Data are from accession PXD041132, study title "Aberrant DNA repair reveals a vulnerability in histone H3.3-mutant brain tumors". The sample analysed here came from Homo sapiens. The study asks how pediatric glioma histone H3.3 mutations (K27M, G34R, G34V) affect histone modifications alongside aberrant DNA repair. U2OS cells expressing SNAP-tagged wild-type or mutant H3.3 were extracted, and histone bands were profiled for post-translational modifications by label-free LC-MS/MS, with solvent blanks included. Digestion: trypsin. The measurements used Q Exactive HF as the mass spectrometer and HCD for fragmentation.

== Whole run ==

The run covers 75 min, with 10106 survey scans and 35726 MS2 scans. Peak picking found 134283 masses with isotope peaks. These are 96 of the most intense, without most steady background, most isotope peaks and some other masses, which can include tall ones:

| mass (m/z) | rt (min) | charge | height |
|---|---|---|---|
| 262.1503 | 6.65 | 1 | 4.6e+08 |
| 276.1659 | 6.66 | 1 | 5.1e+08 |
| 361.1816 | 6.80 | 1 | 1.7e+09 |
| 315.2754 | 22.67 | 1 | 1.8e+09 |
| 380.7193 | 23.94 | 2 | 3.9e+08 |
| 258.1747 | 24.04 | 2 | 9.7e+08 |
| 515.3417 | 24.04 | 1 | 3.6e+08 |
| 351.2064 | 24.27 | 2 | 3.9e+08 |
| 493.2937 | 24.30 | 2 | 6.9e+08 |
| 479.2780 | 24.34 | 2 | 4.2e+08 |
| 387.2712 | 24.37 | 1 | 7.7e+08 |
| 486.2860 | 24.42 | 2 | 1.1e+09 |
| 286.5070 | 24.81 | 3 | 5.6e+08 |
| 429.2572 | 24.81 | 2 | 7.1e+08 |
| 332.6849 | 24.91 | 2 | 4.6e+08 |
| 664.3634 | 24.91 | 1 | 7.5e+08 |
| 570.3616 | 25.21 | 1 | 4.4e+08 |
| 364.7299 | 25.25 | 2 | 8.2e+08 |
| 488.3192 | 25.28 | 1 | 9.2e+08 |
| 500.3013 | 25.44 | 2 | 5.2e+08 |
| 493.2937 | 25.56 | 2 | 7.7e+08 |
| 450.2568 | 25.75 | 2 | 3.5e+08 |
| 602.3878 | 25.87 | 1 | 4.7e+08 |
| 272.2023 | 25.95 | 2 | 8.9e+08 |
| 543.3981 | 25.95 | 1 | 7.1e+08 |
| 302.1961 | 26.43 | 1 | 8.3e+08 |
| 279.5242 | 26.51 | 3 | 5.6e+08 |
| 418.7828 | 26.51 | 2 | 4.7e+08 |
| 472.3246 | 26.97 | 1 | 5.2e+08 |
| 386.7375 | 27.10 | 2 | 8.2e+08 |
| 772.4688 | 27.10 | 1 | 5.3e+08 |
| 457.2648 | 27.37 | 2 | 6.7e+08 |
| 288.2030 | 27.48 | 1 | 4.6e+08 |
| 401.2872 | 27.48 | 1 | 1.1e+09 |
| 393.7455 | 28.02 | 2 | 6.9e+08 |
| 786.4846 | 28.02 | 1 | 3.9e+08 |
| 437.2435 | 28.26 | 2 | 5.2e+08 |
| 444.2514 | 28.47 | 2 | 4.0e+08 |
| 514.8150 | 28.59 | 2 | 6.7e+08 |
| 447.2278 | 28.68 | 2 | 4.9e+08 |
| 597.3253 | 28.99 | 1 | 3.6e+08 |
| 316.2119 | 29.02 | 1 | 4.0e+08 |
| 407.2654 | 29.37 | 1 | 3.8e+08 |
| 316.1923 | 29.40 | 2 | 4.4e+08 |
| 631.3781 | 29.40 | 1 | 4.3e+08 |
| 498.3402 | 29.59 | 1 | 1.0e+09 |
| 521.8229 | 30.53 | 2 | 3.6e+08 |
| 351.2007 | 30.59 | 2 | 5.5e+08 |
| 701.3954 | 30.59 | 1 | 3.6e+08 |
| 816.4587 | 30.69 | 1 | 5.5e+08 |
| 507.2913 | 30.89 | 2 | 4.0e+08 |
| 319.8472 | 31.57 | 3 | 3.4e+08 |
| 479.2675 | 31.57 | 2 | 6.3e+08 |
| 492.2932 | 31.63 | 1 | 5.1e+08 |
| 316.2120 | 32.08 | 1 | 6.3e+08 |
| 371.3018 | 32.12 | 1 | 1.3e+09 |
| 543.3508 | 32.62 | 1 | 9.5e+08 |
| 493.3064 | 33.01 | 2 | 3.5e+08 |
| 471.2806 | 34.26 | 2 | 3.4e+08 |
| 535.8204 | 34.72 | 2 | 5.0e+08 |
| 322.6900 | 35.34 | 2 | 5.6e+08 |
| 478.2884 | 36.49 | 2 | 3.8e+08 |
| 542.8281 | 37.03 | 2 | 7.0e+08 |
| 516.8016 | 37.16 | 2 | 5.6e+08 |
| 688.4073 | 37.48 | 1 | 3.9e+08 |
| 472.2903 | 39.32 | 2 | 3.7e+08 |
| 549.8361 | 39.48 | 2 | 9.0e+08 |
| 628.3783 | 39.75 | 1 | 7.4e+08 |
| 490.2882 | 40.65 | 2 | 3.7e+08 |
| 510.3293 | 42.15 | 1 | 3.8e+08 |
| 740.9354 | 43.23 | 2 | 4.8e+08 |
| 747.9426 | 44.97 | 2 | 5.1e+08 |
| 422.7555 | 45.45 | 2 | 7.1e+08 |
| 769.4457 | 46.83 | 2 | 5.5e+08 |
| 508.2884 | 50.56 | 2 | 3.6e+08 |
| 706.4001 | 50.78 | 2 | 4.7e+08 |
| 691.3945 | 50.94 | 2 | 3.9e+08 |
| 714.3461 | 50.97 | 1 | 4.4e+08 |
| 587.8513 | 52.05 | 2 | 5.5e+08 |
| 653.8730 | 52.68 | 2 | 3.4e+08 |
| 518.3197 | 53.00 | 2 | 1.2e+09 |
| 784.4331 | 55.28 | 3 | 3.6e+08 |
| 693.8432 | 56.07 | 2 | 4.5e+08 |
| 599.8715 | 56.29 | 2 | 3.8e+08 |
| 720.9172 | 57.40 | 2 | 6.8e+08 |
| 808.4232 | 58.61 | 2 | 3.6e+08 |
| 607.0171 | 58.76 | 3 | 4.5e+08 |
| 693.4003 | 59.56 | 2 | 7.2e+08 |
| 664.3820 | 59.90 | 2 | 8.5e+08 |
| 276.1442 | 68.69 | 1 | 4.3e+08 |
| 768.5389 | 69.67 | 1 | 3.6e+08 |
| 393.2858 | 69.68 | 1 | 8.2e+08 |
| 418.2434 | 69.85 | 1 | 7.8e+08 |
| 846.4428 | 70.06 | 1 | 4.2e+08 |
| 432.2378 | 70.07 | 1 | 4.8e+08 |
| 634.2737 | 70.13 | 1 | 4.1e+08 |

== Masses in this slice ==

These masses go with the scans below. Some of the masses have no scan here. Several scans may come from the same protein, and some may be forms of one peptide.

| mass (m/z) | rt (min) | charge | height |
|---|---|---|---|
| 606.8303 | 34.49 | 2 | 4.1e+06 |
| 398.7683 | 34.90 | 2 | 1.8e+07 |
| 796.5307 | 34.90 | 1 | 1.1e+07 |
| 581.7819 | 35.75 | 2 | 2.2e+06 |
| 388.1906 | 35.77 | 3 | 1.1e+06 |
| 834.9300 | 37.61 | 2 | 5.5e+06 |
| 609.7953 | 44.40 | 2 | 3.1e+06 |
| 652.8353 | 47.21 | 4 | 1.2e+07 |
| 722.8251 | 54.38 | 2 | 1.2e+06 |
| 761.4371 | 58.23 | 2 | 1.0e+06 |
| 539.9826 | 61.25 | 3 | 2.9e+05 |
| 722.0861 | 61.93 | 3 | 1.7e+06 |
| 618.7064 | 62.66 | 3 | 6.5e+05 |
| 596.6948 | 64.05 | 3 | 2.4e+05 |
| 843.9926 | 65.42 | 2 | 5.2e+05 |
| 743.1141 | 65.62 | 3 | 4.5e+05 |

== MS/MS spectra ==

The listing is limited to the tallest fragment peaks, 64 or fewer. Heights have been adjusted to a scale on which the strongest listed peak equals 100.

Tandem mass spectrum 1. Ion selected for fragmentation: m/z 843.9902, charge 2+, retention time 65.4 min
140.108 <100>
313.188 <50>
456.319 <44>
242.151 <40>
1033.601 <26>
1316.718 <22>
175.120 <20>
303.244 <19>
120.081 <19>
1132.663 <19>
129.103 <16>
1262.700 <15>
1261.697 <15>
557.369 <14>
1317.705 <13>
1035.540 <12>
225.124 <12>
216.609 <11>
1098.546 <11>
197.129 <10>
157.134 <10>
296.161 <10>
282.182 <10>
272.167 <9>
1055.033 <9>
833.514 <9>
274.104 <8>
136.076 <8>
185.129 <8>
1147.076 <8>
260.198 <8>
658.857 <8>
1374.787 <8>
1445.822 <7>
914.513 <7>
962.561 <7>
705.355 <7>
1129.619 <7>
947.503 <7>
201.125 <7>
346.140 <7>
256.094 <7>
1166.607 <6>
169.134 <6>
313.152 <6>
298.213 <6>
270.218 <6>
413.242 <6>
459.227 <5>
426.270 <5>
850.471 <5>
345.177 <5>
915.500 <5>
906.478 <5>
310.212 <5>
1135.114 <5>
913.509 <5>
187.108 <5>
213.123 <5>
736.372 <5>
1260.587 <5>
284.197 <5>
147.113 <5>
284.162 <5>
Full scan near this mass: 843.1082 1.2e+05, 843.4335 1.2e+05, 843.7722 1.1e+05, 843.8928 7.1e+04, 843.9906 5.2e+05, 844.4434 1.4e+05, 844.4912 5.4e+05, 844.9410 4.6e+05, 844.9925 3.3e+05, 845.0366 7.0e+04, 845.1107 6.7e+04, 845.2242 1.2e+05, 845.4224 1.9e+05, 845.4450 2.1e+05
Call: GK(+56.03)ALEVAEYLTPVLK (good)
From: Ubiquitin-like-conjugating enzyme ATG3 (ATG3, Q9NT62)
What each peak is: y1-H2O+ 129.103; imm(Y) 136.076; y1+ 147.113; b2-NH3+ 225.124; b2+ 242.151; y2+ 260.198; b3-NH3+ 296.161; int(PVL) 310.212; b3+ 313.188; int(ALEV) 413.242; b4+ 426.270; y4+ 456.319; y5+ 557.369; y7+ 833.514; y8+ 962.561; y9+ 1033.601; y10+ 1132.663; y11+ 1261.697; y11+ isotope 1262.700; y12+ 1374.787; y13+ 1445.822

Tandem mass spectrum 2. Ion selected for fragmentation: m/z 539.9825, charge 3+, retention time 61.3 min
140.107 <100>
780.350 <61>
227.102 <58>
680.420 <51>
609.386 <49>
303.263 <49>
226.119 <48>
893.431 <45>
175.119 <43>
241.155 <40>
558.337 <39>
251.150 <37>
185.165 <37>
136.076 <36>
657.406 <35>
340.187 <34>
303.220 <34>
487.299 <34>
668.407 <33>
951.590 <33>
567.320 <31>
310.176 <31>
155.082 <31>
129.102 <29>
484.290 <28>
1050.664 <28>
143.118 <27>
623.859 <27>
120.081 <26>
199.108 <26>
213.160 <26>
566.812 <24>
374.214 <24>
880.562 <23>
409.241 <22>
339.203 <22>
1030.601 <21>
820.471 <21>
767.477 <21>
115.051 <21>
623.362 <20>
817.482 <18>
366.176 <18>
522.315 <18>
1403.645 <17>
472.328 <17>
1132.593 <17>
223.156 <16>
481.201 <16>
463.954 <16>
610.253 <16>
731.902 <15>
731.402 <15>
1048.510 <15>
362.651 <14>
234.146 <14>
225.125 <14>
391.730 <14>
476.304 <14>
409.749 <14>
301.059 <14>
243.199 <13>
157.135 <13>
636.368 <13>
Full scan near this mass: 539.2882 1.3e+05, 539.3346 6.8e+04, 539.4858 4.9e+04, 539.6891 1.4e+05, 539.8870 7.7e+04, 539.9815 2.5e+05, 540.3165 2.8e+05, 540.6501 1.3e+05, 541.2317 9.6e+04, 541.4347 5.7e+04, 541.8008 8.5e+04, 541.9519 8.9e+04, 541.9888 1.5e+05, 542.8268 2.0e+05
Call: GGNPELVALVK(+56.03)HLSK (tentative)
From: Geranylgeranyl pyrophosphate synthase (GGPS1, O95749), if the peptide is right
What each peak is: b2+ 115.051; y1-H2O+ 129.102; y2+ 234.146; y12+++ 463.954; y8++ 476.304; y4+ 484.290; b12++ 636.368; y5+ 668.407; y6+ 767.477; y7+ 880.562; y8+ 951.590; y9+ 1050.664

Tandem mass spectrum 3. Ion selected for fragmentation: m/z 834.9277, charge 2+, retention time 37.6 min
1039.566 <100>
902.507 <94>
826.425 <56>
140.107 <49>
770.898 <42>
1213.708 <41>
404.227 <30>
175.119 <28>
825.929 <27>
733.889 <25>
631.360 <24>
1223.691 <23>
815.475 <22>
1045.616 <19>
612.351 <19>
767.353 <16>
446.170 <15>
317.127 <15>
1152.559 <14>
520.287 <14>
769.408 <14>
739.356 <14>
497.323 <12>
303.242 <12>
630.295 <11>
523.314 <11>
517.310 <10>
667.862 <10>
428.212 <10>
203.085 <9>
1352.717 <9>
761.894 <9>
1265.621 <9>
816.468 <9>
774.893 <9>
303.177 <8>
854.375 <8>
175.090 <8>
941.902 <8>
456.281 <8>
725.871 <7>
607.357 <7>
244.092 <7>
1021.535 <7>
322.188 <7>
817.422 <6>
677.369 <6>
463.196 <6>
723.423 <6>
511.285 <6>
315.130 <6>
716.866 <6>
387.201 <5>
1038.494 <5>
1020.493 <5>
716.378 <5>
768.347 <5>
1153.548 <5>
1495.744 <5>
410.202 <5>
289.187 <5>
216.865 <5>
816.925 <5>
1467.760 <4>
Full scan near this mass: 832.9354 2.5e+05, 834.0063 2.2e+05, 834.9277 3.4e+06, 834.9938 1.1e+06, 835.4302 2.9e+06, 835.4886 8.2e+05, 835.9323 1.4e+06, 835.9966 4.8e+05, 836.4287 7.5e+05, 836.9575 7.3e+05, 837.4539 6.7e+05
Call: MANEK(+56.03)HSK(+56.03)NITQR (good)
From: Stress-associated endoplasmic reticulum protein 1 (SERP1, Q9Y6X1) (or a close relative)
What each peak is: a2+ 175.090; y1+ 175.119; b2+ 203.085; int(NE) 244.092; y2+ 303.177; int(ANE) 315.130; b3+ 317.127; int(K(+56.03)H) 322.188; y3-NH3+ 387.201; y3+ 404.227; int(NEK(+56.03)-H2O) 410.202; int(NEK(+56.03)) 428.212; b4+ 446.170; y8-H2O++ 511.285; y4+ 517.310; y8++ 520.287; y9++ 612.351; b5+ 630.295; y5+ 631.360; y10-H2O++ 667.862; y11++ 733.889; b12-NH3++ 739.356; b6+ 767.353; y12++ 769.408; y6+ 815.475; precursor-H2O++ 825.929; precursor-NH3++ 826.425; b7+ 854.375; y7+ 902.507; b8-H2O+ 1020.493; b8+ 1038.494; y8+ 1039.566; b9+ 1152.559; y9+ 1223.691; b10+ 1265.621; y10+ 1352.717

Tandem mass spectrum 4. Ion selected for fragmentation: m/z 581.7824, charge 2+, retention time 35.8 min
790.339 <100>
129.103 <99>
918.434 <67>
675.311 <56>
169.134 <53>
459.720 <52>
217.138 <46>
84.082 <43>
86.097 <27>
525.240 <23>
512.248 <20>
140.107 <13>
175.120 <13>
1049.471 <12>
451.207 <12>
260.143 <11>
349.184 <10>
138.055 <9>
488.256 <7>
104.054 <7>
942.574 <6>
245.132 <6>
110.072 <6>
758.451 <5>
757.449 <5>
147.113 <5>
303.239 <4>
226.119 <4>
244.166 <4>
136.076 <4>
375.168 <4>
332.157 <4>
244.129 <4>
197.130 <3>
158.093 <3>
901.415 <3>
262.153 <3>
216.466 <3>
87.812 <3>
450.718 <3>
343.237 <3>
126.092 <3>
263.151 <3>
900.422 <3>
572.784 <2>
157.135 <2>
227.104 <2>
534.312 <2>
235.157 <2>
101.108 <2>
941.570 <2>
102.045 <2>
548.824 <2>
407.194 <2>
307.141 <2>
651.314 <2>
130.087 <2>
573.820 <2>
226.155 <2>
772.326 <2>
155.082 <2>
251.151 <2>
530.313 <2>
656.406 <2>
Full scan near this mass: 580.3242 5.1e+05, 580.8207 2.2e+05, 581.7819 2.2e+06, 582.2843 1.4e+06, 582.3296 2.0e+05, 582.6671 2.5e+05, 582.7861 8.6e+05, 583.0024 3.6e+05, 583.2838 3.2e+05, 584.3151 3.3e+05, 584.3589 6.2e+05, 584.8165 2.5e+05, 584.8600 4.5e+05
Call: LMKDYYSSR (firm)
From: Protein CMSS1 (CMSS1, Q9BQ75)
What each peak is: imm(K-NH3) 84.082; imm(L/I) 86.097; imm(K) 101.108; imm(M) 104.054; imm(Y) 136.076; y1-NH3+ 158.093; y1+ 175.120; a2+ 217.138; int(KD) 244.129; b2+ 245.132; int(MK) 260.143; y2+ 262.153; y3-NH3+ 332.157; y3+ 349.184; int(MKD) 375.168; int(KDY) 407.194; y7-H2O++ 450.718; b7++ 451.207; y7++ 459.720; b4+ 488.256; y4+ 512.248; y8++ 525.240; precursor-H2O++ 572.784; b5+ 651.314; y5+ 675.311; y6-H2O+ 772.326; y6+ 790.339; y7-H2O+ 900.422; b7+ 901.415; y7+ 918.434; y8+ 1049.471

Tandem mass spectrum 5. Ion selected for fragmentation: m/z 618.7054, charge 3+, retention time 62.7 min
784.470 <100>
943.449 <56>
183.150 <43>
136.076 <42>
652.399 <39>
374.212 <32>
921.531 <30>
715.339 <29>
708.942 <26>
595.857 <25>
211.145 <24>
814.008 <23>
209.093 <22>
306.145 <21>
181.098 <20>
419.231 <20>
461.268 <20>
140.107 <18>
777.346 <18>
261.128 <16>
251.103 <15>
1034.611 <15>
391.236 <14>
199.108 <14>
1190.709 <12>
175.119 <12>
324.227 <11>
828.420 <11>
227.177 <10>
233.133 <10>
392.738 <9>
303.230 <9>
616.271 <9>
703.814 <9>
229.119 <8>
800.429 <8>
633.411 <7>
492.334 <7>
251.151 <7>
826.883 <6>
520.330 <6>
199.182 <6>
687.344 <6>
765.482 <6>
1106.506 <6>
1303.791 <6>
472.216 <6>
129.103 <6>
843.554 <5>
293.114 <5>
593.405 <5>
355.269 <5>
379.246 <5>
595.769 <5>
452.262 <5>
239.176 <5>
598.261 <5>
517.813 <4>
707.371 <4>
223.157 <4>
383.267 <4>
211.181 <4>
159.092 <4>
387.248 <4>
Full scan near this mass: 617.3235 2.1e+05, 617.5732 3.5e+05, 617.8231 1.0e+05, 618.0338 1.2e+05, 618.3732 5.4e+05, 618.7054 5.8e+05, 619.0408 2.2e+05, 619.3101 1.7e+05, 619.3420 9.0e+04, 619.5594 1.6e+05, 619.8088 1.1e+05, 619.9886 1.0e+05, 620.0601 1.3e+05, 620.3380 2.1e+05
Call: EPPLLLGVLHPNTK(+56.03)LR isolated at M+1 (good)
From: Adipocyte plasma membrane-associated protein (APMAP, Q9HDC9)
What each peak is: y1+ 175.119; int(PL-CO) 183.150; a2+ 199.108; int(LL-CO) 199.182; b2-H2O+ 209.093; int(PL) 211.145; int(LH-CO) 223.157; int(LL) 227.177; int(LH) 251.151; b3-H2O+ 306.145; int(PLL) 324.227; int(LLGV) 383.267; y6++ 392.738; b4-H2O+ 419.231; y7-H2O++ 452.262; y7++ 461.268; y8++ 517.813; int(PLLLGV) 593.405; y10++ 595.857; y11++ 652.399; y12++ 708.942; y13++ 765.482; y6+ 784.470; y14++ 814.008; y7+ 921.531; y8+ 1034.611; y10+ 1190.709; y11+ 1303.791

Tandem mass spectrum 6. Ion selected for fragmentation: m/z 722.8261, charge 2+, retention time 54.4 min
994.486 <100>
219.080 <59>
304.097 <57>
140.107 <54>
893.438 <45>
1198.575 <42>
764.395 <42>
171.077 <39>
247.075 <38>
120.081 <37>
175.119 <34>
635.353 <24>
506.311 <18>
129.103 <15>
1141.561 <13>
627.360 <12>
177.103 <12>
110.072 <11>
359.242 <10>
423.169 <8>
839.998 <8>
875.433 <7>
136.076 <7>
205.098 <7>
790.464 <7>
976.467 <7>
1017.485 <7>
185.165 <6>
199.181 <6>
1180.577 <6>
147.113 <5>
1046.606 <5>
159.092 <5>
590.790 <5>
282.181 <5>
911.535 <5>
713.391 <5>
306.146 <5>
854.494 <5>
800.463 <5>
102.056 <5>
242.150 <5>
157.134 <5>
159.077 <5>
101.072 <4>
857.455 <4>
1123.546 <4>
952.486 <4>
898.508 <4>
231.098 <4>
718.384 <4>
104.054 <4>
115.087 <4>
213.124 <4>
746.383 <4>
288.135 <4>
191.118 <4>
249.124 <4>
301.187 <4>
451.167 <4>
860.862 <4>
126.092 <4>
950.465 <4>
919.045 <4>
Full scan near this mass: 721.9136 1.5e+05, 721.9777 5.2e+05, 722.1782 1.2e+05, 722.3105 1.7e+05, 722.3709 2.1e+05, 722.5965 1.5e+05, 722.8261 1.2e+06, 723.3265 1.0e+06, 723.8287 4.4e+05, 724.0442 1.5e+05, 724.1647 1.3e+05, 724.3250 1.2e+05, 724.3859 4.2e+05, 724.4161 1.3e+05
Call: DMGFTEEEFK(+56.03)R (good)
From: Adenosine deaminase (ADA, P00813)
What each peak is: imm(E) 102.056; imm(M) 104.054; imm(F) 120.081; y1+ 175.119; int(GF-CO) 177.103; int(GF) 205.098; a2+ 219.080; int(TE) 231.098; b2+ 247.075; int(FT) 249.124; int(GFT-H2O) 288.135; b3+ 304.097; int(GFT) 306.146; y2+ 359.242; a4+ 423.169; b4+ 451.167; y3+ 506.311; y9-H2O++ 590.790; y4+ 635.353; y5-H2O+ 746.383; y5+ 764.395; y6-H2O+ 875.433; y6+ 893.438; y7-H2O+ 976.467; y7+ 994.486; y8-H2O+ 1123.546; y8+ 1141.561; y9-H2O+ 1180.577; y9+ 1198.575

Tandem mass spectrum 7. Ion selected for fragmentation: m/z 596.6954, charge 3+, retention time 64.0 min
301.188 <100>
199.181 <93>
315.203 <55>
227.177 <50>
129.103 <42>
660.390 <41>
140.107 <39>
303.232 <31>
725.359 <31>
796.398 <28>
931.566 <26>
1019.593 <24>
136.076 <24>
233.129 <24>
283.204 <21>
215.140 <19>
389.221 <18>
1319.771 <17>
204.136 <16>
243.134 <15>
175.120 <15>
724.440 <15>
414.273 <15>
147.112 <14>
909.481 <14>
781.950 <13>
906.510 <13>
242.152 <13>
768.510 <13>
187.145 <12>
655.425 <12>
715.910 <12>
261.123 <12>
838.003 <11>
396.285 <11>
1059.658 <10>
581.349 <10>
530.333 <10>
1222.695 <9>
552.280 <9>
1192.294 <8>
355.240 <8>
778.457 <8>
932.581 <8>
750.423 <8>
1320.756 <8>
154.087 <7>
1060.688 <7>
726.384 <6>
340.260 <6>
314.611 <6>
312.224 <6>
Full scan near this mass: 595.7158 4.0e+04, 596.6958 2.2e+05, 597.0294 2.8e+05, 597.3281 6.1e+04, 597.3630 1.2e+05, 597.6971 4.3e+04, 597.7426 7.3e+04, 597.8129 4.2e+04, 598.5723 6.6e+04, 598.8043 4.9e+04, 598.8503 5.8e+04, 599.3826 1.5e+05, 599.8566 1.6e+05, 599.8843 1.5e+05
Call: ILLEPYKYLLQLPGK (firm)
From: Geranylgeranyl pyrophosphate synthase (GGPS1, O95749)
What each peak is: y1-H2O+ 129.103; imm(Y) 136.076; y1+ 147.112; a2+ 199.181; y2+ 204.136; int(LE-CO) 215.140; b2+ 227.177; int(PY-CO) 233.129; int(LQ) 242.152; int(LE) 243.134; int(PY) 261.123; y3+ 301.188; b3+ 340.260; int(PYK) 389.221; y4+ 414.273; y9++ 530.333; int(PYKY) 552.280; y6+ 655.425; y11++ 660.390; y12-H2O++ 715.910; y7+ 768.510; int(PYKYLL) 778.457; y14++ 838.003; y8+ 931.566; y9+ 1059.658; y11+ 1319.771

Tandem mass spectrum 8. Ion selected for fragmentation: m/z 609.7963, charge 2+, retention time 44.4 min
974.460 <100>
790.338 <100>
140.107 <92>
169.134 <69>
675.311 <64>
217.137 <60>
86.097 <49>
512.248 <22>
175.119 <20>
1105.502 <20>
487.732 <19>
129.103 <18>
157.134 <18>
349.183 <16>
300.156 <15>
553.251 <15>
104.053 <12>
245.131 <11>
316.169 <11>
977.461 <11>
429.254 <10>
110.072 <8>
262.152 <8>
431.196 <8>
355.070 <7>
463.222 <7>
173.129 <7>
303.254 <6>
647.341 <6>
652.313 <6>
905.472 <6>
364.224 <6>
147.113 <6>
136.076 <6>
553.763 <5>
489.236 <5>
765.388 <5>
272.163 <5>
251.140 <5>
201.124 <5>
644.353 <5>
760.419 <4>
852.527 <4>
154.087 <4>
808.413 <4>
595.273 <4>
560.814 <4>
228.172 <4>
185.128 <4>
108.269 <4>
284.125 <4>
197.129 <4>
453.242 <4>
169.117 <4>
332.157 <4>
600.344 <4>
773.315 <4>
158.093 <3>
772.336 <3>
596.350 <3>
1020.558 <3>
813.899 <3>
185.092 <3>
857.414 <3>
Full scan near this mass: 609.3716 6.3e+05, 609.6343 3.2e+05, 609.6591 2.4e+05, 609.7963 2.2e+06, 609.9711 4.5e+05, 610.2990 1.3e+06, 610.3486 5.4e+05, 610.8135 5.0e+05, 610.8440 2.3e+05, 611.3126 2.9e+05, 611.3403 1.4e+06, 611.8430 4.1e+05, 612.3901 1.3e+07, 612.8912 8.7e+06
Compared with scan 4, this peptide measures about 56.03 Da heavier. Recurring here: that scan's b2+, y1+, y2+, y3+, y4+, y5+ and y6+. Shifted by that mass, divided by the ion's charge: that scan's y7+ to 974.460, y7++ to 487.732, y8+ to 1105.502, y8++ to 553.251.
Call: LMK(+56.03)DYYSSR (good)
From: Protein CMSS1 (CMSS1, Q9BQ75)
What each peak is: imm(L/I) 86.097; imm(M) 104.053; imm(Y) 136.076; y1-NH3+ 158.093; y1+ 175.119; a2+ 217.137; b2+ 245.131; y2+ 262.152; int(K(+56.03)D-CO) 272.163; int(K(+56.03)D) 300.156; int(MK(+56.03)) 316.169; y3-NH3+ 332.157; y3+ 349.183; b3+ 429.254; int(MK(+56.03)D) 431.196; int(K(+56.03)DY) 463.222; y7++ 487.732; y4+ 512.248; y8++ 553.251; y5+ 675.311; y6-NH3+ 773.315; y6+ 790.338; y7+ 974.460; y8+ 1105.502

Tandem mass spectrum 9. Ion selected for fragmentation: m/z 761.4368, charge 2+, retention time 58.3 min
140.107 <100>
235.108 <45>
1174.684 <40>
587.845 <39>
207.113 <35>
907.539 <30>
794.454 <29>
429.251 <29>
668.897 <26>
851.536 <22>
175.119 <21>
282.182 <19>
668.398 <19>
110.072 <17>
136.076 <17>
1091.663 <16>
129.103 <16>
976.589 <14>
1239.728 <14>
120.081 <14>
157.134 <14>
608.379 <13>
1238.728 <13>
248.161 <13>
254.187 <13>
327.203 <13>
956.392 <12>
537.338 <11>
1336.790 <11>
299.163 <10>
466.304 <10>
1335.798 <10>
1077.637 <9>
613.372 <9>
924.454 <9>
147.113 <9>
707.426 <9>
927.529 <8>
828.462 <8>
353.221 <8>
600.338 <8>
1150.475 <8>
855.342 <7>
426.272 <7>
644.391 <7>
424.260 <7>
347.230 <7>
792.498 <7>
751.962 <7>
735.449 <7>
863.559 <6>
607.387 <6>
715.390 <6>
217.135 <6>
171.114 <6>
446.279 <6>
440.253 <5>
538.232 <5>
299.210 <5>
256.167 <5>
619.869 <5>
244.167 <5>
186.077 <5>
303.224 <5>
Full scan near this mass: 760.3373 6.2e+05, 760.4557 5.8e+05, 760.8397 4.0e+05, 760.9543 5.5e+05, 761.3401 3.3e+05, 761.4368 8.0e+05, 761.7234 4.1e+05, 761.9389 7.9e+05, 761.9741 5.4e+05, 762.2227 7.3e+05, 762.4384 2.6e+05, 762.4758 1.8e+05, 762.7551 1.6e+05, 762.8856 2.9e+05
Call: AYLPTGK(+56.03)QFLVTK (good)
From: Ubiquitin-like-conjugating enzyme ATG3 (ATG3, Q9NT62)
What each peak is: imm(F) 120.081; y1-H2O+ 129.103; imm(Y) 136.076; y1+ 147.113; a2+ 207.113; b2+ 235.108; y2+ 248.161; y3+ 347.230; int(PTGK(+56.03)) 440.253; y10++ 587.845; y5+ 607.387; y11++ 644.391; y6+ 735.449; y8+ 976.589; y9+ 1077.637; y10+ 1174.684

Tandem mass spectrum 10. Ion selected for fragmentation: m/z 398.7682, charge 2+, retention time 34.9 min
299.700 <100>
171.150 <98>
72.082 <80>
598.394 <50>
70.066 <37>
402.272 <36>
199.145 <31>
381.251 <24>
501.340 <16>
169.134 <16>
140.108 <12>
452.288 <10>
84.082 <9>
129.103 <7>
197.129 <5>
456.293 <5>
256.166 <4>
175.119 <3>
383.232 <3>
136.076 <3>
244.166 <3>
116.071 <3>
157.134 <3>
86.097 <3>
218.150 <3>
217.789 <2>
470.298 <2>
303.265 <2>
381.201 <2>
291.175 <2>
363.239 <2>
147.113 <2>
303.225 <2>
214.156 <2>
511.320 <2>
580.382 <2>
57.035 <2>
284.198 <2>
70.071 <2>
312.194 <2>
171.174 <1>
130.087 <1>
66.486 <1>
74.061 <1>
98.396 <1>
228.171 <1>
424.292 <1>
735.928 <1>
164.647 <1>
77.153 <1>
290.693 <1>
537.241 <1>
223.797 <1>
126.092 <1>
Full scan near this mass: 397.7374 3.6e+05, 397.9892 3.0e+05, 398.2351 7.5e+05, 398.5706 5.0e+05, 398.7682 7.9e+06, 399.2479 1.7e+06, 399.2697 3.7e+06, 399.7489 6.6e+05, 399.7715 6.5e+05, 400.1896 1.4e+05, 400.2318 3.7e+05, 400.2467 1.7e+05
Call: VVPVK(+56.03)AK (good)
From: Nucleolin (NCL, P19338)
What each peak is: imm(P) 70.066; imm(V) 72.082; imm(K-NH3) 84.082; y1-H2O+ 129.103; y1-NH3+ 130.087; y1+ 147.113; int(VP-CO) 169.134; a2+ 171.150; int(VP) 197.129; b2+ 199.145; y2+ 218.150; int(K(+56.03)A-CO) 228.171; int(K(+56.03)A) 256.166; int(VK(+56.03)) 284.198; y5++ 299.700; int(PVK(+56.03)) 381.251; y3+ 402.272; int(PVK(+56.03)A) 452.288; y4+ 501.340; y5+ 598.394

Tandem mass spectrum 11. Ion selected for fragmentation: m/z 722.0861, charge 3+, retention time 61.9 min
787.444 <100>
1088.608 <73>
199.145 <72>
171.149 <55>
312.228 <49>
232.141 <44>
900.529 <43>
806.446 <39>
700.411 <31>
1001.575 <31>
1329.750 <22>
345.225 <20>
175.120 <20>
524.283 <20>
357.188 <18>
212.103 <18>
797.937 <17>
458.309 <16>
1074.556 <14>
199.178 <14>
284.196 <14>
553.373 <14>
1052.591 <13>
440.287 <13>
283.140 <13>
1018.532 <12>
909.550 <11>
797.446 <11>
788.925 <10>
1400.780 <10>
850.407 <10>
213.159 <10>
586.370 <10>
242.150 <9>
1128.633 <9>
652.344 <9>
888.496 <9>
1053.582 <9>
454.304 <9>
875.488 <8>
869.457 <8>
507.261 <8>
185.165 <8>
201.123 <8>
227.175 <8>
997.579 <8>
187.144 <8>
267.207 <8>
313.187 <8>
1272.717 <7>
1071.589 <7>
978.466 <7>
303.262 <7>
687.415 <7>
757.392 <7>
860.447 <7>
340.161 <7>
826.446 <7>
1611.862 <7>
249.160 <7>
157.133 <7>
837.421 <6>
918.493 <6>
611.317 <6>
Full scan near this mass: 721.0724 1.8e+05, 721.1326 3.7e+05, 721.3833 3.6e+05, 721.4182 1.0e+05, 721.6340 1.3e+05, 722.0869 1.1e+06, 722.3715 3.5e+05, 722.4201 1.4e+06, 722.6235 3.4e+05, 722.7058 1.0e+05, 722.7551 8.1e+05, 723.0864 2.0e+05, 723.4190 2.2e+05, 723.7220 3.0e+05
Call: VVLLGAPNAGK(+56.03)STLSNQLLGR (good)
From: GTPase Era, mitochondrial (ERAL1, O75616)
What each peak is: a2+ 171.149; y1+ 175.120; int(VL-CO) 185.165; b2+ 199.145; int(LS) 201.123; int(PN) 212.103; int(VL) 213.159; int(LL) 227.175; y2+ 232.141; int(GK(+56.03)) 242.150; int(APN) 283.140; int(LLG) 284.196; b3+ 312.228; int(AGK(+56.03)) 313.187; int(GAPN) 340.161; y3+ 345.225; y4+ 458.309; int(PNAGK(+56.03)) 524.283; b6+ 553.373; y5+ 586.370; int(PNAGK(+56.03)S) 611.317; y6+ 700.411; y7+ 787.444; y15-H2O++ 797.446; y15-NH3++ 797.937; y15++ 806.446; y8+ 900.529; y9+ 1001.575; y10-NH3+ 1071.589; y10+ 1088.608; y12+ 1329.750; y13+ 1400.780

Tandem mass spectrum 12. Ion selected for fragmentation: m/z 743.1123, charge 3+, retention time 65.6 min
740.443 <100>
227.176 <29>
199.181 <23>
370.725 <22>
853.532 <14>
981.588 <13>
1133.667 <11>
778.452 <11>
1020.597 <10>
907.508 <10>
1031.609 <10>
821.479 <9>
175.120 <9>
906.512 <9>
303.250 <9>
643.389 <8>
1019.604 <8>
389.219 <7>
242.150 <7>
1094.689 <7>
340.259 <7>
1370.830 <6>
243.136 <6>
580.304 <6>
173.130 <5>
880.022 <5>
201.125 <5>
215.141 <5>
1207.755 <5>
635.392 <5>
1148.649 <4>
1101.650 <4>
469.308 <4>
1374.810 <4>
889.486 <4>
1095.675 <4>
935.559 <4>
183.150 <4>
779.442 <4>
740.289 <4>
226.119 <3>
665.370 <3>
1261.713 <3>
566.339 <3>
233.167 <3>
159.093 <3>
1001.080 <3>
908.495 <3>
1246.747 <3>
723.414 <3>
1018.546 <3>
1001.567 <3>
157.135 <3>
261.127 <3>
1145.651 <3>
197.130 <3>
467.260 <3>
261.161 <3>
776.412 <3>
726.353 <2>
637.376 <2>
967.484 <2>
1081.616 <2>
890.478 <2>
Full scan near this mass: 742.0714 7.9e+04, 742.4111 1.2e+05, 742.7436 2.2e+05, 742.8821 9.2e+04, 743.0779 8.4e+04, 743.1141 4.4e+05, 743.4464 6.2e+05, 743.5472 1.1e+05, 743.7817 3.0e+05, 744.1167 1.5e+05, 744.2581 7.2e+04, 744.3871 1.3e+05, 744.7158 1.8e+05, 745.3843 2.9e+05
Compared with scan 7, the neutral mass is about 439.25 Da heavier. The peaks in common include scan 7's b2+ and b3+. Moved by the same mass: that scan's y2+ to 643.389 (y5+ here), y3+ to 740.443 (y6+ here), y4+ to 853.532 (y7+ here), y6+ to 1094.689 (y9+ here), y7+ to 1207.755 (y10+ here).
Call: ILLEPYKYLLQLPGK(+56.03)QVR (good)
From: Geranylgeranyl pyrophosphate synthase (GGPS1, O95749)
What each peak is: y1+ 175.120; a2+ 199.181; int(LE-CO) 215.141; b2+ 227.176; int(LQ) 242.150; int(LE) 243.136; int(PY) 261.127; b3+ 340.259; y6++ 370.725; int(PYK) 389.219; int(PGK(+56.03)Q) 467.260; b4+ 469.308; y5+ 643.389; int(PYKYL) 665.370; y6-NH3+ 723.414; y6+ 740.443; int(PYKYLL) 778.452; b14++ 821.479; y7+ 853.532; y14++ 880.022; y8+ 981.588; y16++ 1001.080; b8+ 1020.597; y9+ 1094.689; b9+ 1133.667; y10+ 1207.755; b10+ 1246.747; y11+ 1370.830; b11+ 1374.810

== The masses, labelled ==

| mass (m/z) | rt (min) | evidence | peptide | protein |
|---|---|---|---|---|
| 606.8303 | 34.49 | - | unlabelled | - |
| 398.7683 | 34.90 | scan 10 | VVPVK(+56.03)AK | NCL |
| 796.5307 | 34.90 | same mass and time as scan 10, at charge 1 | VVPVK(+56.03)AK | NCL |
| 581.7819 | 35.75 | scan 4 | LMKDYYSSR | CMSS1 |
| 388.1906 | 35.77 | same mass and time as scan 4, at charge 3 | LMKDYYSSR | CMSS1 |
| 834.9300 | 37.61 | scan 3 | MANEK(+56.03)HSK(+56.03)NITQR | SERP1 (or a close relative) |
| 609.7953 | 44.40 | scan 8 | LMK(+56.03)DYYSSR | CMSS1 |
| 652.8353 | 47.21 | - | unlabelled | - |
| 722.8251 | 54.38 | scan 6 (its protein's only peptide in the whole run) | DMGFTEEEFK(+56.03)R | ADA (rests on one peptide) |
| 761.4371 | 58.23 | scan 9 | AYLPTGK(+56.03)QFLVTK | ATG3 |
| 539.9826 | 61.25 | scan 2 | GGNPELVALVK(+56.03)HLSK (only a guess) | GGPS1, if the peptide is right |
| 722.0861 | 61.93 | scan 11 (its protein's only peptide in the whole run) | VVLLGAPNAGK(+56.03)STLSNQLLGR | ERAL1 (rests on one peptide) |
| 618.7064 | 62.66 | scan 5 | EPPLLLGVLHPNTK(+56.03)LR isolated at M+1 | APMAP |
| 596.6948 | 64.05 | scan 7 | ILLEPYKYLLQLPGK | GGPS1 |
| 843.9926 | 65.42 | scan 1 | GK(+56.03)ALEVAEYLTPVLK | ATG3 |
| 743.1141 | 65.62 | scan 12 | ILLEPYKYLLQLPGK(+56.03)QVR | GGPS1 |

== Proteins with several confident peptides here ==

- Scans 1 and 9: 2 peptides of Ubiquitin-like-conjugating enzyme ATG3 (ATG3, Q9NT62). These scans cover residues 10-24 and 65-77 of its 314 residues.
- Scans 7 and 12: 2 peptides of Geranylgeranyl pyrophosphate synthase (GGPS1, O95749). These scans cover residues 11-28 of its 300 residues. Scan 2 may belong here too.